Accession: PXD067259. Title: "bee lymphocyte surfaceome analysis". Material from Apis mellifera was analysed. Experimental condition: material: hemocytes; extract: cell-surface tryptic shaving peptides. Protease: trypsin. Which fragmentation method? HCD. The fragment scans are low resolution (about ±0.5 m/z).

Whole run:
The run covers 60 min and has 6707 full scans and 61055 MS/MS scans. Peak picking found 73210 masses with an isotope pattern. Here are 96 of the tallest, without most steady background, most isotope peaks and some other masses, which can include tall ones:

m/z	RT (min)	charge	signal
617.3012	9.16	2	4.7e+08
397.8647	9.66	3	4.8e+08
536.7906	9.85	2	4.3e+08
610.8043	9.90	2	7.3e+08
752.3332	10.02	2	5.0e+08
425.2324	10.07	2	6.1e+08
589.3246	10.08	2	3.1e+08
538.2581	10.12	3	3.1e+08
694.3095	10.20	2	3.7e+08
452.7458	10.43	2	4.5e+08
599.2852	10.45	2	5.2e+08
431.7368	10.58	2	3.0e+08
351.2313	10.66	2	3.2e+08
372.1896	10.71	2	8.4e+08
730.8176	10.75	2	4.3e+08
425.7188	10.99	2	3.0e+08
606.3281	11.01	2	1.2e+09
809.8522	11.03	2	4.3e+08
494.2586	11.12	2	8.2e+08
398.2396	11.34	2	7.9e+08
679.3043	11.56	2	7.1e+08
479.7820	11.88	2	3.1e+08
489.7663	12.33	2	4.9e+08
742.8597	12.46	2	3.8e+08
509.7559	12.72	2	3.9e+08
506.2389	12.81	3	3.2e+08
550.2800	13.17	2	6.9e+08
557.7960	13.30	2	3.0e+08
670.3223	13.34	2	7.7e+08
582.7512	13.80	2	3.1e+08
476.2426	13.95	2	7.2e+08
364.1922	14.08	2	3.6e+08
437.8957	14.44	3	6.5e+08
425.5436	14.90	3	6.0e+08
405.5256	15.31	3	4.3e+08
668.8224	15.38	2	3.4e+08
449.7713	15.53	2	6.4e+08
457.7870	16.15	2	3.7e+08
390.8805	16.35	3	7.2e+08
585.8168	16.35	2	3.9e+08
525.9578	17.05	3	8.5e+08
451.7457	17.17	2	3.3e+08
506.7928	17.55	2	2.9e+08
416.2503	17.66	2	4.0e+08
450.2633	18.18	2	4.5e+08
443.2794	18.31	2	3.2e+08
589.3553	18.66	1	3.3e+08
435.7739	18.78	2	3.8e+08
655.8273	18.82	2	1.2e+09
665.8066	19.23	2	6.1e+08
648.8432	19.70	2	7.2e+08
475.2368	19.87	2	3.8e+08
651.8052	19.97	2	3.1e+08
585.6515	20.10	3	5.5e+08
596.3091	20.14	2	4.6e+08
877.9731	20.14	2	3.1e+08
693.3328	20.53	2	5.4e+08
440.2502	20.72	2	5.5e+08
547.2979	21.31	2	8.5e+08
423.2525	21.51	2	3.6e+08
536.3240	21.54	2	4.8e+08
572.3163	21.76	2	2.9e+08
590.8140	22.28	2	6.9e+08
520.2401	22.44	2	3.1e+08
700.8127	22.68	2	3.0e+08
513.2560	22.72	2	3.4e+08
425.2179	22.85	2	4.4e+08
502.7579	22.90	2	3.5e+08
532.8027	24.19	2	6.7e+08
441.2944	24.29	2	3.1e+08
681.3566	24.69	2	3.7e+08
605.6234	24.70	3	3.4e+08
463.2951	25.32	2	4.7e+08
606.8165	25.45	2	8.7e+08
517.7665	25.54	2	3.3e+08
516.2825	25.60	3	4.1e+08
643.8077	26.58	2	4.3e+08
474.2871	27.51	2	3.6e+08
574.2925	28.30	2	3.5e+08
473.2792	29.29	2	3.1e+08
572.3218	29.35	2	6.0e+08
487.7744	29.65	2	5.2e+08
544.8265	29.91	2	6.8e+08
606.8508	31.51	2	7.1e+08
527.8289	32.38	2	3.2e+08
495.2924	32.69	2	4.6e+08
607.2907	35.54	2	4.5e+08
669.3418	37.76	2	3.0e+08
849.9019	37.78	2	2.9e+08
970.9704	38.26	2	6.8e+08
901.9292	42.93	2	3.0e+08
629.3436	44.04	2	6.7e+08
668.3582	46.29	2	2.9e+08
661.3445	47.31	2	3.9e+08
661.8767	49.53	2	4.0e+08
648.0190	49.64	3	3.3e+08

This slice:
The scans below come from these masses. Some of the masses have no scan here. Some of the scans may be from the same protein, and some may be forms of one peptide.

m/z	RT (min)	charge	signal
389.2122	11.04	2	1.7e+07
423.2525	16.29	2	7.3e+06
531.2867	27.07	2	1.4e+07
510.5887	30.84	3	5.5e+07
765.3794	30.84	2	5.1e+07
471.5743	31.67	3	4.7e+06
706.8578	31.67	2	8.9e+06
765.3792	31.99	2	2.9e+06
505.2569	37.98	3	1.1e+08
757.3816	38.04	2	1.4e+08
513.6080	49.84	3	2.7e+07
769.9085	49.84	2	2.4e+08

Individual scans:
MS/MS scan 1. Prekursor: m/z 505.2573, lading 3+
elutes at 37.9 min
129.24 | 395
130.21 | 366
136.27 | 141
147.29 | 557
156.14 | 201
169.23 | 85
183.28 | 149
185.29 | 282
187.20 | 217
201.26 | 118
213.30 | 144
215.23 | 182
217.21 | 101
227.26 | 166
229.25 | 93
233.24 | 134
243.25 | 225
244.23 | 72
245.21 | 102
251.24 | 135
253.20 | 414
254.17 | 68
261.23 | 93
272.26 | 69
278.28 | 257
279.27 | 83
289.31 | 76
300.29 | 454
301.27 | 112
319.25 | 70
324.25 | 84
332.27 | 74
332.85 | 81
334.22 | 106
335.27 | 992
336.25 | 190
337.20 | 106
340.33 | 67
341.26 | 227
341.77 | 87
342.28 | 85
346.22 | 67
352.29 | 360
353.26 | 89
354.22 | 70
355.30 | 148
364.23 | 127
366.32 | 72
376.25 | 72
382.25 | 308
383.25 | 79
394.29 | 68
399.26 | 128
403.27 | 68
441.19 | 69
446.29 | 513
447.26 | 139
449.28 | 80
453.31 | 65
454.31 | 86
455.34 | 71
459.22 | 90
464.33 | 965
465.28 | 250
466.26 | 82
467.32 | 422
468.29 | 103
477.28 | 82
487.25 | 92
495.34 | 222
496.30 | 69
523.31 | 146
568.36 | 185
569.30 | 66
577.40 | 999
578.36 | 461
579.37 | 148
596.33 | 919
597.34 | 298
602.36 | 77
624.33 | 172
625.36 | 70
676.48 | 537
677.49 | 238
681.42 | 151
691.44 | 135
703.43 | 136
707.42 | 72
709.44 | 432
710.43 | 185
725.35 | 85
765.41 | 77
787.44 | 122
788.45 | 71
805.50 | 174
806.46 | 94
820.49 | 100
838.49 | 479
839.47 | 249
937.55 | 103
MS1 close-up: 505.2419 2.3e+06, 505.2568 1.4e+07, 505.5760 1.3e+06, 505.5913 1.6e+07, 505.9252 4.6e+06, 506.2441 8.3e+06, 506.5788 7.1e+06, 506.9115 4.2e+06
Hits:
1. TLHDELEVIEGMK (prob. 99%)
Fragment assignments: y1 147.29, y2 278.28, y3 335.27, y4 464.33, y5 577.40, y5 2+ 289.31, y6 676.48, y7 805.50, y7 2+ 403.27, b2 215.23, b3 352.29, b4 467.32, b5 596.33, b6 709.44, b6 2+ 355.30, b7 838.49, b8 937.55, y1-H2O 129.24, y2-NH3 261.23, y4-H2O 446.29, y7-H2O 2+ 394.29, b3-H2O 334.22, b4-H2O 449.28, b6-H2O 691.44, b6-H2O 2+ 346.22, b7-H2O 820.49, a2 187.20, a3 324.25, a5 568.36, b3 isotope 353.26, y4 isotope 465.28, b4 isotope 468.29, y5 isotope 578.36, b5 isotope 597.34, y6 isotope 677.49, b6 isotope 710.43, y7 isotope 806.46, b7 isotope 839.47

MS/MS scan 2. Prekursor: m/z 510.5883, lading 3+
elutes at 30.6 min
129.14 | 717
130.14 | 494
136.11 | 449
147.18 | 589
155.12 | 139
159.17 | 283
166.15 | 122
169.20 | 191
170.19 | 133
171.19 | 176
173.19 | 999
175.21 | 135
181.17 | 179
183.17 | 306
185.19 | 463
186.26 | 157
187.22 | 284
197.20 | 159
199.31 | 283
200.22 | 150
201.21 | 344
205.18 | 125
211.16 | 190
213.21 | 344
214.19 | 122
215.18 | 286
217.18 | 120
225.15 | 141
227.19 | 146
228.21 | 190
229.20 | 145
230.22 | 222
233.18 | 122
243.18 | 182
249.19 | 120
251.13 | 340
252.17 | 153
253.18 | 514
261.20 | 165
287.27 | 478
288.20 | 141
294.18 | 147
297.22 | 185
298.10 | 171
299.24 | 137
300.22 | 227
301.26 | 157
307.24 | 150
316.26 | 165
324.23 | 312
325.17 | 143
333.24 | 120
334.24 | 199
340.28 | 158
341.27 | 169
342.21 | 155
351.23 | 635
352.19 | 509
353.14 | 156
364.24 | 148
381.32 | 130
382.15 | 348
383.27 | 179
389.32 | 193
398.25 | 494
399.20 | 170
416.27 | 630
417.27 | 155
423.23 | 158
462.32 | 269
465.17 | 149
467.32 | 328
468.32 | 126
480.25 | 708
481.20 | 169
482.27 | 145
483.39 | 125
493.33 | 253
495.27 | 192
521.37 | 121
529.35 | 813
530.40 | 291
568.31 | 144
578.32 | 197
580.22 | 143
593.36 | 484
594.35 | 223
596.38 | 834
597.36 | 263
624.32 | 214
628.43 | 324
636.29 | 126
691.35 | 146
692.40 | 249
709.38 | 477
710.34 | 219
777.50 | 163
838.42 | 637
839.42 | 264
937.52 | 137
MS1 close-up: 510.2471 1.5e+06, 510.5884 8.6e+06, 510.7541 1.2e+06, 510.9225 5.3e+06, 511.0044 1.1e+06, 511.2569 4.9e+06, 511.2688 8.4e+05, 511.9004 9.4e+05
Compared with scan 1, this peptide measures about 15.99 Da heavier. The peaks in common include scan 1's b2, b4, b5, b6, b7, b8 and y1. Shifted by that mass: scan 1's y2 to 294.18, y3 to 351.23, y4 to 480.25, y5 to 593.36.
Hits:
1. TLHDELEVIEGM(+15.99)K (prob. 99%)
Fragment assignments: y1 147.18, y2 294.18, y3 351.23, y4 480.25, y5 593.36, b2 215.18, b4 467.32, b5 596.38, b6 709.38, b7 838.42, b8 937.52, y1-H2O 129.14, y3-H2O 333.24, b2-H2O 197.20, b5-H2O 578.32, a2 187.22, a3 324.23, b3-H2O or y3-NH3 334.24, y6 or b12 2+ 692.40, b4 isotope 468.32, y4 isotope 481.20, y5 isotope 594.35, b5 isotope 597.36, b6 isotope 710.34, b7 isotope 839.42

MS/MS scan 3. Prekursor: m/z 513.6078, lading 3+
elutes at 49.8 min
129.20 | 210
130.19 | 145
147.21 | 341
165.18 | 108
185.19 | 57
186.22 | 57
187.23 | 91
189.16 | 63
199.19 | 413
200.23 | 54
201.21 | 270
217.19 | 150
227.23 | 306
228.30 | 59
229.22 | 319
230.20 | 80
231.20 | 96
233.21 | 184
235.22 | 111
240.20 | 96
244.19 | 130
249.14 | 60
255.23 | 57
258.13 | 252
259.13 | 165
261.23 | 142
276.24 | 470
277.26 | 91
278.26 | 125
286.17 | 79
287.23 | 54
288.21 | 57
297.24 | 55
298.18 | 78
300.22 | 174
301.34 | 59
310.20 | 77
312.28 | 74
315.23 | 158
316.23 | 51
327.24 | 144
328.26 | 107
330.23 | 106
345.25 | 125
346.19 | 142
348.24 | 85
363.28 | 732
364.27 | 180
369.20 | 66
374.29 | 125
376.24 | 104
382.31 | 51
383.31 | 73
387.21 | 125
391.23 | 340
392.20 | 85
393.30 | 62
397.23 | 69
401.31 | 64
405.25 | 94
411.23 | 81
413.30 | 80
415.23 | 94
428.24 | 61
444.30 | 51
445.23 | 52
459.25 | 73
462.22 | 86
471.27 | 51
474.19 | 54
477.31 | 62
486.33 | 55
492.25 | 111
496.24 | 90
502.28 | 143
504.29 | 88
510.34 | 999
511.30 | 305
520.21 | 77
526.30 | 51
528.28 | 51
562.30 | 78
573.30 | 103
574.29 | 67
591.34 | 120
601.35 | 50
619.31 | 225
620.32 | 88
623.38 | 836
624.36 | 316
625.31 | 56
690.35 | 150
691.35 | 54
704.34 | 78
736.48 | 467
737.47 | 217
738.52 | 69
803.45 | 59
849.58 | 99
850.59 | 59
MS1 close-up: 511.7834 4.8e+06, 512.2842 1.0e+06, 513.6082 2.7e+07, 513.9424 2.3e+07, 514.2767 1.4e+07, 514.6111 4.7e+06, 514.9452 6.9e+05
Hits:
1. VEFQDALLLFSEK (prob. 99%)
Fragment assignments: y1 147.21, y2 276.24, y3 363.28, y4 510.34, y5 623.38, y6 736.48, y7 849.58, b2 229.22, b3 376.24, b4 504.29, b5 619.31, b6 690.35, b7 803.45, y1-H2O 129.20, y3-H2O 345.25, b4-H2O 486.33, b5-H2O 601.35, a2 201.21, a3 348.24, a5 591.34, y3 isotope 364.27, y4 isotope 511.30, b5 isotope 620.32, y5 isotope 624.36, b6 isotope 691.35, y6 isotope 737.47, y7 isotope 850.59

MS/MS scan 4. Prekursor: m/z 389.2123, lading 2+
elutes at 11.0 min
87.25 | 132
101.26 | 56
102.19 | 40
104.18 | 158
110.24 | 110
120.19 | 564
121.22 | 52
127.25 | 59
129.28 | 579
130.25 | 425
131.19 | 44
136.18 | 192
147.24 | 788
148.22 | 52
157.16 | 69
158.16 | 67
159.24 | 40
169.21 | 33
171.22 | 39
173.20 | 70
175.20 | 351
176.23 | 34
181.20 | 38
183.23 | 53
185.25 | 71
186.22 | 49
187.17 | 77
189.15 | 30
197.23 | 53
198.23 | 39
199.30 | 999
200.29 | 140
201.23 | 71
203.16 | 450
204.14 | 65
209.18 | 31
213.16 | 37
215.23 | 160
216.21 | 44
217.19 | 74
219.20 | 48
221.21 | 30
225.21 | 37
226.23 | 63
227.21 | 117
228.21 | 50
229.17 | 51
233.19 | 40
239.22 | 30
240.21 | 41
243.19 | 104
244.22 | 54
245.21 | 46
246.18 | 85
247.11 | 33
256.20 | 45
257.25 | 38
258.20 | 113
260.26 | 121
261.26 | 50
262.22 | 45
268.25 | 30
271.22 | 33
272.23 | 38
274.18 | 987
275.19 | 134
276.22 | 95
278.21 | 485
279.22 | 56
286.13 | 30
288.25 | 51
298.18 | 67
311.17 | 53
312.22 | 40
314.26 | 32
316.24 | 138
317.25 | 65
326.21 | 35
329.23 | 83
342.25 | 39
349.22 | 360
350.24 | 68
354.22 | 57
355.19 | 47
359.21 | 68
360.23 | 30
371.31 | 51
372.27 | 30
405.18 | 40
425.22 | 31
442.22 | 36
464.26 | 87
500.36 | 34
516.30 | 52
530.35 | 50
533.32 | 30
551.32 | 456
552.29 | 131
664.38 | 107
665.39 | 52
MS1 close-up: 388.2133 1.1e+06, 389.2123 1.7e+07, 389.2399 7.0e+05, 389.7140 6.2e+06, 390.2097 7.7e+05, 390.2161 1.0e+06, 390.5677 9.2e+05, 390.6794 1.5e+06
Hits:
1. LISDAMK (prob. 99%)
Fragment assignments: y1 147.24, y2 278.21, y3 349.22, y4 464.26, y5 551.32, y6 664.38, b2 227.21, b3 314.26, b5 500.36, y2-H2O 260.26, y5-H2O 533.32, b2-H2O 209.18, a2 199.30, imm. M 104.18, y3 isotope 350.24, y5 isotope 552.29, y6 isotope 665.39

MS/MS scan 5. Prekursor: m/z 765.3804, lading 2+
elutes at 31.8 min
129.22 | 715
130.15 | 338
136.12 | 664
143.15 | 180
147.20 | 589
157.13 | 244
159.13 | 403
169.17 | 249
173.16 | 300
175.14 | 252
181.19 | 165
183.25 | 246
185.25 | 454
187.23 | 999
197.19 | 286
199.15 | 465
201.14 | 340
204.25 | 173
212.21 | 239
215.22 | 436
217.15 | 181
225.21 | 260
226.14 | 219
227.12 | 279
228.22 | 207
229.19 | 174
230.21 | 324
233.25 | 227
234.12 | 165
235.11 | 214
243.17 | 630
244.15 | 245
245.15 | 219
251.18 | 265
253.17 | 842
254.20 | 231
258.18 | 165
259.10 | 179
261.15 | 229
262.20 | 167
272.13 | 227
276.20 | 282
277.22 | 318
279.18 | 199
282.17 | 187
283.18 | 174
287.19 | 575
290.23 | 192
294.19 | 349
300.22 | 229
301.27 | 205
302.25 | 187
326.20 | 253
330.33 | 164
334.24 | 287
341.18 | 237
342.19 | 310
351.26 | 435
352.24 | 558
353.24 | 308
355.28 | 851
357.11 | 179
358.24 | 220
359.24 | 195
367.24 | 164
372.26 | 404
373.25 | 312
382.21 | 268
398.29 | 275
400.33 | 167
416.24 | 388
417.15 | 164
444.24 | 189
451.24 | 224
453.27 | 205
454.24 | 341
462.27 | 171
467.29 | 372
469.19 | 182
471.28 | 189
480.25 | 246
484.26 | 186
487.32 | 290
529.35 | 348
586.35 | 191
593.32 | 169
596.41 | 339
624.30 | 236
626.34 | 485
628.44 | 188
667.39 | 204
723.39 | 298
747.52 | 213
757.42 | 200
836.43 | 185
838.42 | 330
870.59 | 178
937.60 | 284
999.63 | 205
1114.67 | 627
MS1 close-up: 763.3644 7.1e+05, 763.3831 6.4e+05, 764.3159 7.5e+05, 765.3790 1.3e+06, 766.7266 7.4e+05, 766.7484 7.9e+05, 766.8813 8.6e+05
Same neutral mass as scan 2, at another charge. The peaks in common include that scan's b5, b7, b8, y1, y2, y3, y4 and y5.
Hits:
1. TLHDELEVIEGM(+15.99)K (prob. 99%)
Fragment assignments: y1 147.20, y2 294.19, y3 351.26, y4 480.25, y5 593.32, b2 215.22, b3 352.24, b4 467.29, b5 596.41, b6 2+ 355.28, b7 838.42, b8 937.60, y1-H2O 129.22, y2-H2O 276.20, y4-H2O 462.27, b2-H2O 197.19, a2 187.23, b3-H2O or y3-NH3 334.24

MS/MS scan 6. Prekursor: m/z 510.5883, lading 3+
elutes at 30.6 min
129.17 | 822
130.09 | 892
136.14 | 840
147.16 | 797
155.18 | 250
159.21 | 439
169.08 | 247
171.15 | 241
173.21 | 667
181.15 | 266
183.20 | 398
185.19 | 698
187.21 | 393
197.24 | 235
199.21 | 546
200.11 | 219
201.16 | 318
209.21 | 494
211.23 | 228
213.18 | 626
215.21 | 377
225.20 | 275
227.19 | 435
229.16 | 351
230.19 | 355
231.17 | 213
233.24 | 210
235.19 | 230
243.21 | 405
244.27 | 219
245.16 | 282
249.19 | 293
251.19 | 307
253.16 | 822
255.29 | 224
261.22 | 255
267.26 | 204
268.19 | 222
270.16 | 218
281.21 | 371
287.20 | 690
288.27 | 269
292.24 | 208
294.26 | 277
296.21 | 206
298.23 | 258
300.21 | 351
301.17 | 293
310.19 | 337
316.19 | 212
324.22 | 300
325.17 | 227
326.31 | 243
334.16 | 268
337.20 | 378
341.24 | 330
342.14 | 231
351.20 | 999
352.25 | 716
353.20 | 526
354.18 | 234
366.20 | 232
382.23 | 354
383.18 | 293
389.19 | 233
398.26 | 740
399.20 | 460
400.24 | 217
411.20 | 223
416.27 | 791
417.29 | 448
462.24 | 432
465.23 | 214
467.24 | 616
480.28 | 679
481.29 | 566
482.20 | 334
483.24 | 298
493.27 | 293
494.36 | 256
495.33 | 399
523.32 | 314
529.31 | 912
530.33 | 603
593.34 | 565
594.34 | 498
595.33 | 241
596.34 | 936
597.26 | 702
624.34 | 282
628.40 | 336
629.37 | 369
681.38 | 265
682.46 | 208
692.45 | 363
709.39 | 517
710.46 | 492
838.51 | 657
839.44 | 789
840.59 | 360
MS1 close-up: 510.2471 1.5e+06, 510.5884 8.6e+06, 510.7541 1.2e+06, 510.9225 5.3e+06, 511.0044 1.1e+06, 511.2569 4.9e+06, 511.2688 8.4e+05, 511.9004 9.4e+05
Same precursor as scan 2 and at about the same time. Shared peaks include that scan's b5, b6, b7, y1, y2, y3, y4 and y5.
Hits:
1. TLHDELEVIEGM(+15.99)K (prob. 99%)
Fragment assignments: y1 147.16, y2 294.26, y3 351.20, y4 480.28, y5 593.34, b2 215.21, b4 467.24, b5 596.34, b6 709.39, b7 838.51, y1-H2O 129.17, a2 187.21, a3 324.22, y3-NH3 or b3-H2O 334.16, y6 or b12 2+ 692.45

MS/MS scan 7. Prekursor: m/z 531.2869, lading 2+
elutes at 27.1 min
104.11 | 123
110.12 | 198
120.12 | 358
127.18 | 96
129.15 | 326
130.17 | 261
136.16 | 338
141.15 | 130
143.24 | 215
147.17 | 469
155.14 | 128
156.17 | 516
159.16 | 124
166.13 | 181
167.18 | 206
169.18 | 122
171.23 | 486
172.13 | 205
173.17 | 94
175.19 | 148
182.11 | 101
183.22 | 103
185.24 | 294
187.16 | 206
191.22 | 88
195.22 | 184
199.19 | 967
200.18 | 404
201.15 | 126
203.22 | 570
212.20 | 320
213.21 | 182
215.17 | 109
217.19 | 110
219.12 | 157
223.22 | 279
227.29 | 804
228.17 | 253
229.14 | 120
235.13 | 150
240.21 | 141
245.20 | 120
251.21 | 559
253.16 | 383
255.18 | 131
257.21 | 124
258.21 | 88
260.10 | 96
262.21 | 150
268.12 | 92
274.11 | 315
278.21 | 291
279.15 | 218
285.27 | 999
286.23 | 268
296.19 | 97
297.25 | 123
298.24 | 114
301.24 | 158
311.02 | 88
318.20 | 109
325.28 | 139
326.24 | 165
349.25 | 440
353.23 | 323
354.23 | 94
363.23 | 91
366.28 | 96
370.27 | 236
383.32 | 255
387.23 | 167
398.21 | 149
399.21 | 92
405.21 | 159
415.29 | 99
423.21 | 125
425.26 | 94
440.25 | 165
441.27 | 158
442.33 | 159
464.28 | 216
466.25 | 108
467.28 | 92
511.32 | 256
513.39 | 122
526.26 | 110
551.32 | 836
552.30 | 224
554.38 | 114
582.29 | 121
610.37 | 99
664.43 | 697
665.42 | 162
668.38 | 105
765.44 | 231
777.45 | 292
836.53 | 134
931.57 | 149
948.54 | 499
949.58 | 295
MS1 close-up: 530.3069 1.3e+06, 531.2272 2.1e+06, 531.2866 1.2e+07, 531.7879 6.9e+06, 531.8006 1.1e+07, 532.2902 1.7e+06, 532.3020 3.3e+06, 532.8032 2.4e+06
Relative to scan 4, the neutral mass is about 284.15 Da heavier. Shared peaks include that scan's y1, y2, y3, y4, y5 and y6. Shifted by that mass: that scan's b2 to 511.32 (b5 here).
Hits:
1. IGNLISDAMK (prob. 99%)
Fragment assignments: y1 147.17, y2 278.21, y3 349.25, y4 464.28, y5 551.32, y6 664.43, y7 777.45, y9 948.54, b2 171.23, b3 285.27, b4 398.21, b5 511.32, y1-H2O 129.15, b3-NH3 268.12, a2 143.24, a3 257.21, a4 370.27, imm. M 104.11, y5 isotope 552.30, y6 isotope 665.42, y9 isotope 949.58

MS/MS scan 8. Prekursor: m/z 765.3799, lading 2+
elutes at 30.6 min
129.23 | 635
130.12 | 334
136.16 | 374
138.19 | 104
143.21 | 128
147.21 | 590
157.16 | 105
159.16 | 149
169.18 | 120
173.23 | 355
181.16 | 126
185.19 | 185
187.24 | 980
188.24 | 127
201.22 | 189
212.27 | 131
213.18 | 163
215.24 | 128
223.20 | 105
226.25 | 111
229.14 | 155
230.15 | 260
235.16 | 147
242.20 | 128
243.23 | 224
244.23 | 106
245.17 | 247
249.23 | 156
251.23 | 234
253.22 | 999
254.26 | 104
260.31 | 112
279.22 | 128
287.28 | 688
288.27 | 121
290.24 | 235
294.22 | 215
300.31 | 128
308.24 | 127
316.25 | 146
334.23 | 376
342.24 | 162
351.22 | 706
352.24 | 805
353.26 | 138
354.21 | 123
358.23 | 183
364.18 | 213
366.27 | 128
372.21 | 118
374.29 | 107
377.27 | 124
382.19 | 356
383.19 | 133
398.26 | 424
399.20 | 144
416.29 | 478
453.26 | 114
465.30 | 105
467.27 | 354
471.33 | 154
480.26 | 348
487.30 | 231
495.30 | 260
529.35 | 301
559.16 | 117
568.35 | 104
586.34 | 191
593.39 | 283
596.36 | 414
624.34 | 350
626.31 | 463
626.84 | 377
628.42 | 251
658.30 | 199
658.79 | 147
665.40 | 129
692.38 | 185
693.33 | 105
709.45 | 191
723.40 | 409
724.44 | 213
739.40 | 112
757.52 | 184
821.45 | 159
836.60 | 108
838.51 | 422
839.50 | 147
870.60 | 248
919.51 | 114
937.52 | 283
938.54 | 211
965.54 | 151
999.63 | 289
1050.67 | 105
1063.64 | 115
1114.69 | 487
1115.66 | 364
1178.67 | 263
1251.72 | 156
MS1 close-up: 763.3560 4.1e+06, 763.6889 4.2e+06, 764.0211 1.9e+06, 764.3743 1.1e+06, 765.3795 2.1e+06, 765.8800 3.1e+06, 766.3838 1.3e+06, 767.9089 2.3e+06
The same precursor as scan 5. The peaks in common include scan 5's b5, b7, b8, y1, y2, y3, y4 and y5.
Hits:
1. TLHDELEVIEGM(+15.99)K (prob. 99%)
Fragment assignments: y1 147.21, y2 294.22, y3 351.22, y4 480.26, y5 593.39, y6 692.38, y7 821.45, y9 1063.64, y10 1178.67, b2 215.24, b3 352.24, b4 467.27, b5 596.36, b6 709.45, b7 838.51, b8 937.52, b9 1050.67, y1-H2O 129.23, b3-H2O 334.23, b8-H2O 919.51, a2 187.24, a5 568.35, b3 isotope 353.26, y6 isotope 693.33, b7 isotope 839.50, b8 isotope 938.54

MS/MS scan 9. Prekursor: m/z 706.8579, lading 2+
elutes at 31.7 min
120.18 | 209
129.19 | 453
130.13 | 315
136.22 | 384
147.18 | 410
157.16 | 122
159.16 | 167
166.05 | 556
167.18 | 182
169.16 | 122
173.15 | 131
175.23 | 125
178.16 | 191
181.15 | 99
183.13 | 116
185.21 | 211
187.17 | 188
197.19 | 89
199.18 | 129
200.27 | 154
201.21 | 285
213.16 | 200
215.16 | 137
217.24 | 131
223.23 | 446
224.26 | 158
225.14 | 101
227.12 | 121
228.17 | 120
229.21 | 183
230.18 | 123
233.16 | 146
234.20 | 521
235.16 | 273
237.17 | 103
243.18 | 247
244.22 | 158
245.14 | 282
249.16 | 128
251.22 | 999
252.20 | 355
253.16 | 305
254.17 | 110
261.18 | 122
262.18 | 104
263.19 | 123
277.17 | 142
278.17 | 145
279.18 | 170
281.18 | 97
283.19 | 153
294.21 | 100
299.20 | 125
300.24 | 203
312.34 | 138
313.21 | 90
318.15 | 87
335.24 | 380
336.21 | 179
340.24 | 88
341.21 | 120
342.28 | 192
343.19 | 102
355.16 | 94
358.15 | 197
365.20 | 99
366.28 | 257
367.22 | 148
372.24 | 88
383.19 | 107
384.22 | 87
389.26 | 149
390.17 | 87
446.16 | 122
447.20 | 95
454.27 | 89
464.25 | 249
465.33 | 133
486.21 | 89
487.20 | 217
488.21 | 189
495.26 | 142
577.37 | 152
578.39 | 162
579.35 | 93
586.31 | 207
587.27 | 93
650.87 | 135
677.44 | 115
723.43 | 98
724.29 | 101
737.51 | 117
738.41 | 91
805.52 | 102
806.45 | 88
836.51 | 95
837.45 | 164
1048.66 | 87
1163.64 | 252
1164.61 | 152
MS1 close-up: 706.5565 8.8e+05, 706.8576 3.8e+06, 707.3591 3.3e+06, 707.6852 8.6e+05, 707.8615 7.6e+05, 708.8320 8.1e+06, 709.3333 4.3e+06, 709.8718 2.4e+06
Compared with scan 1, this peptide measures about 101.05 Da lighter. Shared peaks include scan 1's y1, y2, y3, y4, y5 and y7. Shifted by that mass: scan 1's b3 to 251.22 (b2 here), b4 to 366.28 (b3 here), b5 to 495.26 (b4 here), b8 to 836.51 (b7 here).
Hits:
1. LHDELEVIEGMK (prob. 99%)
Fragment assignments: y1 147.18, y2 278.17, y3 335.24, y4 464.25, y5 577.37, y7 805.52, b2 251.22, b3 366.28, b4 495.26, b7 836.51, y1-H2O 129.19, y2-NH3 261.18, b2-H2O 233.16, a2 223.23

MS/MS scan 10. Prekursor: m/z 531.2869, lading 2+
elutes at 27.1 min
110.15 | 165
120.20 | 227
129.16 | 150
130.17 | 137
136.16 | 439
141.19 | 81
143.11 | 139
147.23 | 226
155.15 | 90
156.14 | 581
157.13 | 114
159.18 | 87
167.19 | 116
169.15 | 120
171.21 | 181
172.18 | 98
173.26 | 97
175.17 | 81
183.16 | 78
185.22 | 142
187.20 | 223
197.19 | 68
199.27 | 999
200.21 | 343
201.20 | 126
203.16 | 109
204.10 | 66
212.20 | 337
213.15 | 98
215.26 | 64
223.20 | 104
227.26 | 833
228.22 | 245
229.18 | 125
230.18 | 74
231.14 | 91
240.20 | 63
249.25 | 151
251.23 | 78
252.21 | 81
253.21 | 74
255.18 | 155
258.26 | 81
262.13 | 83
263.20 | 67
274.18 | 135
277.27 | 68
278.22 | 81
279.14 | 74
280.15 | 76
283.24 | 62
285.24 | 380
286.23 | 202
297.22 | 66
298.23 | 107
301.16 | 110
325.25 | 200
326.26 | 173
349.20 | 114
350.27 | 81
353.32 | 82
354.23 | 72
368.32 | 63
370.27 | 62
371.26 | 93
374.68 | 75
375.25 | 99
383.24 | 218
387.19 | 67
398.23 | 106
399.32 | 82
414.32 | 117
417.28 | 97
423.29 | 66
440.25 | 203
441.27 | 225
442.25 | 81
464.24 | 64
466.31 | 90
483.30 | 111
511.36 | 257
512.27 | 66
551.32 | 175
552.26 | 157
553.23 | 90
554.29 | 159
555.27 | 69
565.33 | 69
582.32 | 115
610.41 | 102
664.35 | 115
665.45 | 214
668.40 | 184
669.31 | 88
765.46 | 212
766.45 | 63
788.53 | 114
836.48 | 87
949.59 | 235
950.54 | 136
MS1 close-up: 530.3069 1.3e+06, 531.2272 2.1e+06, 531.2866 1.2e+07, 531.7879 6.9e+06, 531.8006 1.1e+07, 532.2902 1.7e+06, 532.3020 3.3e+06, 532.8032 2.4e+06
The same precursor as scan 7 and at about the same time. Recurring here: that scan's b4, b5, y1, y2, y3, y4, y5 and y6.
Hits:
1. IGNLISDAMK (prob. 90%)
Fragment assignments: y1 147.23, y2 278.22, y3 349.20, y4 464.24, y5 551.32, y6 664.35, b2 171.21, b3 285.24, b4 398.23, b5 511.36, y1-H2O 129.16, a2 143.11, a4 370.27, b5 isotope 512.27

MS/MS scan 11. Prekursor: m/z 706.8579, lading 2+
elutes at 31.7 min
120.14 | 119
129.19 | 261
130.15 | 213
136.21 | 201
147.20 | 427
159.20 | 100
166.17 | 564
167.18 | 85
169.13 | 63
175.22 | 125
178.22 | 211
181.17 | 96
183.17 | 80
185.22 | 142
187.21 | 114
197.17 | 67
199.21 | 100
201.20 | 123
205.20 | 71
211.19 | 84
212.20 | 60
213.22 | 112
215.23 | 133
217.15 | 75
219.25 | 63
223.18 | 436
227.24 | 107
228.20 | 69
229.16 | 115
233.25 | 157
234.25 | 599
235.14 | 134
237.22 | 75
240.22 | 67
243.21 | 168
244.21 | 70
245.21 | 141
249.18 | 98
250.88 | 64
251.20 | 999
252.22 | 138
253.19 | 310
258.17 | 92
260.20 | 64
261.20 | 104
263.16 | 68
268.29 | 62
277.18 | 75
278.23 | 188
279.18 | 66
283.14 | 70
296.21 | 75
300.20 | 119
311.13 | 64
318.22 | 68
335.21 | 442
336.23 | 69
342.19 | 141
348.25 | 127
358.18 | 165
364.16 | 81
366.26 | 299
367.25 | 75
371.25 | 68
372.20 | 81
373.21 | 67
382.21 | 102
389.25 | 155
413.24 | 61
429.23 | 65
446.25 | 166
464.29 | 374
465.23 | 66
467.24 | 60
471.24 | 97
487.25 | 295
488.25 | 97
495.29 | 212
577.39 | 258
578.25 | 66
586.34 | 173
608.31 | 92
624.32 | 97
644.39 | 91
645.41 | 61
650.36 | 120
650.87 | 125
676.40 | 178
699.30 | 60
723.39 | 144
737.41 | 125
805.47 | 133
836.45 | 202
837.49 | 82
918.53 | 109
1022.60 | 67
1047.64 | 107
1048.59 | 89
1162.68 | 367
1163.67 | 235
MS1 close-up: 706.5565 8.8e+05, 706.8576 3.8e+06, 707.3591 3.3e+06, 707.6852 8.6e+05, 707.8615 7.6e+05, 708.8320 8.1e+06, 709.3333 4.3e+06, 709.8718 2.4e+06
Same precursor as scan 9 and at about the same time. The peaks in common include that scan's b4, b7, y1, y2, y3, y4, y5 and y7.
Hits:
1. LHDELEVIEGMK (prob. 99%)
Fragment assignments: y1 147.20, y2 278.23, y3 335.21, y4 464.29, y5 577.39, y6 676.40, y7 805.47, y8 918.53, y9 1047.64, y10 1162.68, y11 2+ 650.36, b2 251.20, b3 366.26, b4 495.29, b5 608.31, b6 737.41, b7 836.45, y1-H2O 129.19, y2-H2O 260.20, y2-NH3 261.20, y3-NH3 318.22, y4-H2O 446.25, b2-H2O 233.25, b3-H2O 348.25, a2 223.18, a4 467.24, b3 isotope 367.25, y4 isotope 465.23, y5 isotope 578.25, b7 isotope 837.49, y9 isotope 1048.59, y10 isotope 1163.67

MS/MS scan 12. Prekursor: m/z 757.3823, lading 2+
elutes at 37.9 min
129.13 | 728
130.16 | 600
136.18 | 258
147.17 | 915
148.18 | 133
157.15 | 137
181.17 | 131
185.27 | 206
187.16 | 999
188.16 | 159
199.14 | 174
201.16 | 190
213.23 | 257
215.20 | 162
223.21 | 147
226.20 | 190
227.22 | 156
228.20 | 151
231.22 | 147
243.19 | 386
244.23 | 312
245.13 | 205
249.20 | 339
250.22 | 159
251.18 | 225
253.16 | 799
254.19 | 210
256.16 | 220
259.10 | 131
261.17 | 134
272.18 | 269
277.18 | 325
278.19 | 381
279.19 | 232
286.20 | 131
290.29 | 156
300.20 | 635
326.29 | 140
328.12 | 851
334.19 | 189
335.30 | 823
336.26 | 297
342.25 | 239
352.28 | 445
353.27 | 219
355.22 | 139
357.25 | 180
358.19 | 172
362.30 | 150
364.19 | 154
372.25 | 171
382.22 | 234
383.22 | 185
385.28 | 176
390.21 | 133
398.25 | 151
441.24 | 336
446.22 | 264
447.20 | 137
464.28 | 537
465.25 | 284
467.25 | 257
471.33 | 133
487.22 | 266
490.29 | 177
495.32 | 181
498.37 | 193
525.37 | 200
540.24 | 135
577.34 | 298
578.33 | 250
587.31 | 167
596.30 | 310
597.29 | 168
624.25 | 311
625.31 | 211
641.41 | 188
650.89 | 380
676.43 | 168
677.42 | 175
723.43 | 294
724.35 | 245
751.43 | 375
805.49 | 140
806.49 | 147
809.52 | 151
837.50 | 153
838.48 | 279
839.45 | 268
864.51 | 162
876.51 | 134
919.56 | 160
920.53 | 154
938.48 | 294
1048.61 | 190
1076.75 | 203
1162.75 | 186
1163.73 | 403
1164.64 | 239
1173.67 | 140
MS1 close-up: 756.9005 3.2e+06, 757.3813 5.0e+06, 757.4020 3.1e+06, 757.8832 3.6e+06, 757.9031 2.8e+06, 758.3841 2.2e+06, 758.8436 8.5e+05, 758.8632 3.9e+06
The same neutral mass as scan 1, at another charge and at about the same time. Shared peaks include that scan's b7, y1, y2, y3, y4, y5, y6 and y7.
Hits:
1. TLHDELEVIEGMK (prob. 99%)
Fragment assignments: y1 147.17, y2 278.19, y3 335.30, y4 464.28, y5 577.34, y6 676.43, y7 805.49, y10 1162.75, b2 215.20, b3 352.28, b4 467.25, b5 596.30, b7 838.48, y1-H2O 129.13, y2-NH3 261.17, y4-H2O 446.22, b3-H2O 334.19, b8-H2O 919.56, a2 187.16

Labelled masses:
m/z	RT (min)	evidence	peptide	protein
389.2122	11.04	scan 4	LISDAMK	Heat shock protein 60A (A0A7M7R753)
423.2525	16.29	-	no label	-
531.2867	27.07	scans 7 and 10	IGNLISDAMK	Heat shock protein 60A (A0A7M7R753)
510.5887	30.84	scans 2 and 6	TLHDELEVIEGM(+15.99)K	Heat shock protein 60A (A0A7M7R753)
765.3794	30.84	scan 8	TLHDELEVIEGM(+15.99)K	Heat shock protein 60A (A0A7M7R753)
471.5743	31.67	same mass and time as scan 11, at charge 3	LHDELEVIEGMK	Heat shock protein 60A (A0A7M7R753)
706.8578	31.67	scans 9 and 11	LHDELEVIEGMK	Heat shock protein 60A (A0A7M7R753)
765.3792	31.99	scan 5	TLHDELEVIEGM(+15.99)K	Heat shock protein 60A (A0A7M7R753)
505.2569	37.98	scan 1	TLHDELEVIEGMK	Heat shock protein 60A (A0A7M7R753)
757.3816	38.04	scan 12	TLHDELEVIEGMK	Heat shock protein 60A (A0A7M7R753)
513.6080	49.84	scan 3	VEFQDALLLFSEK	Heat shock protein 60A (A0A7M7R753)
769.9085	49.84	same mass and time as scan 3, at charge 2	VEFQDALLLFSEK	Heat shock protein 60A (A0A7M7R753)

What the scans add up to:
- Scans 1, 2, 3, 4, 5, 6, 7, 8, 9, 10, 11 and 12: 5 peptides of Heat shock protein 60A (409384, A0A7M7R753). These scans cover residues 177-186, 201-213 and 232-244 of its 570 residues.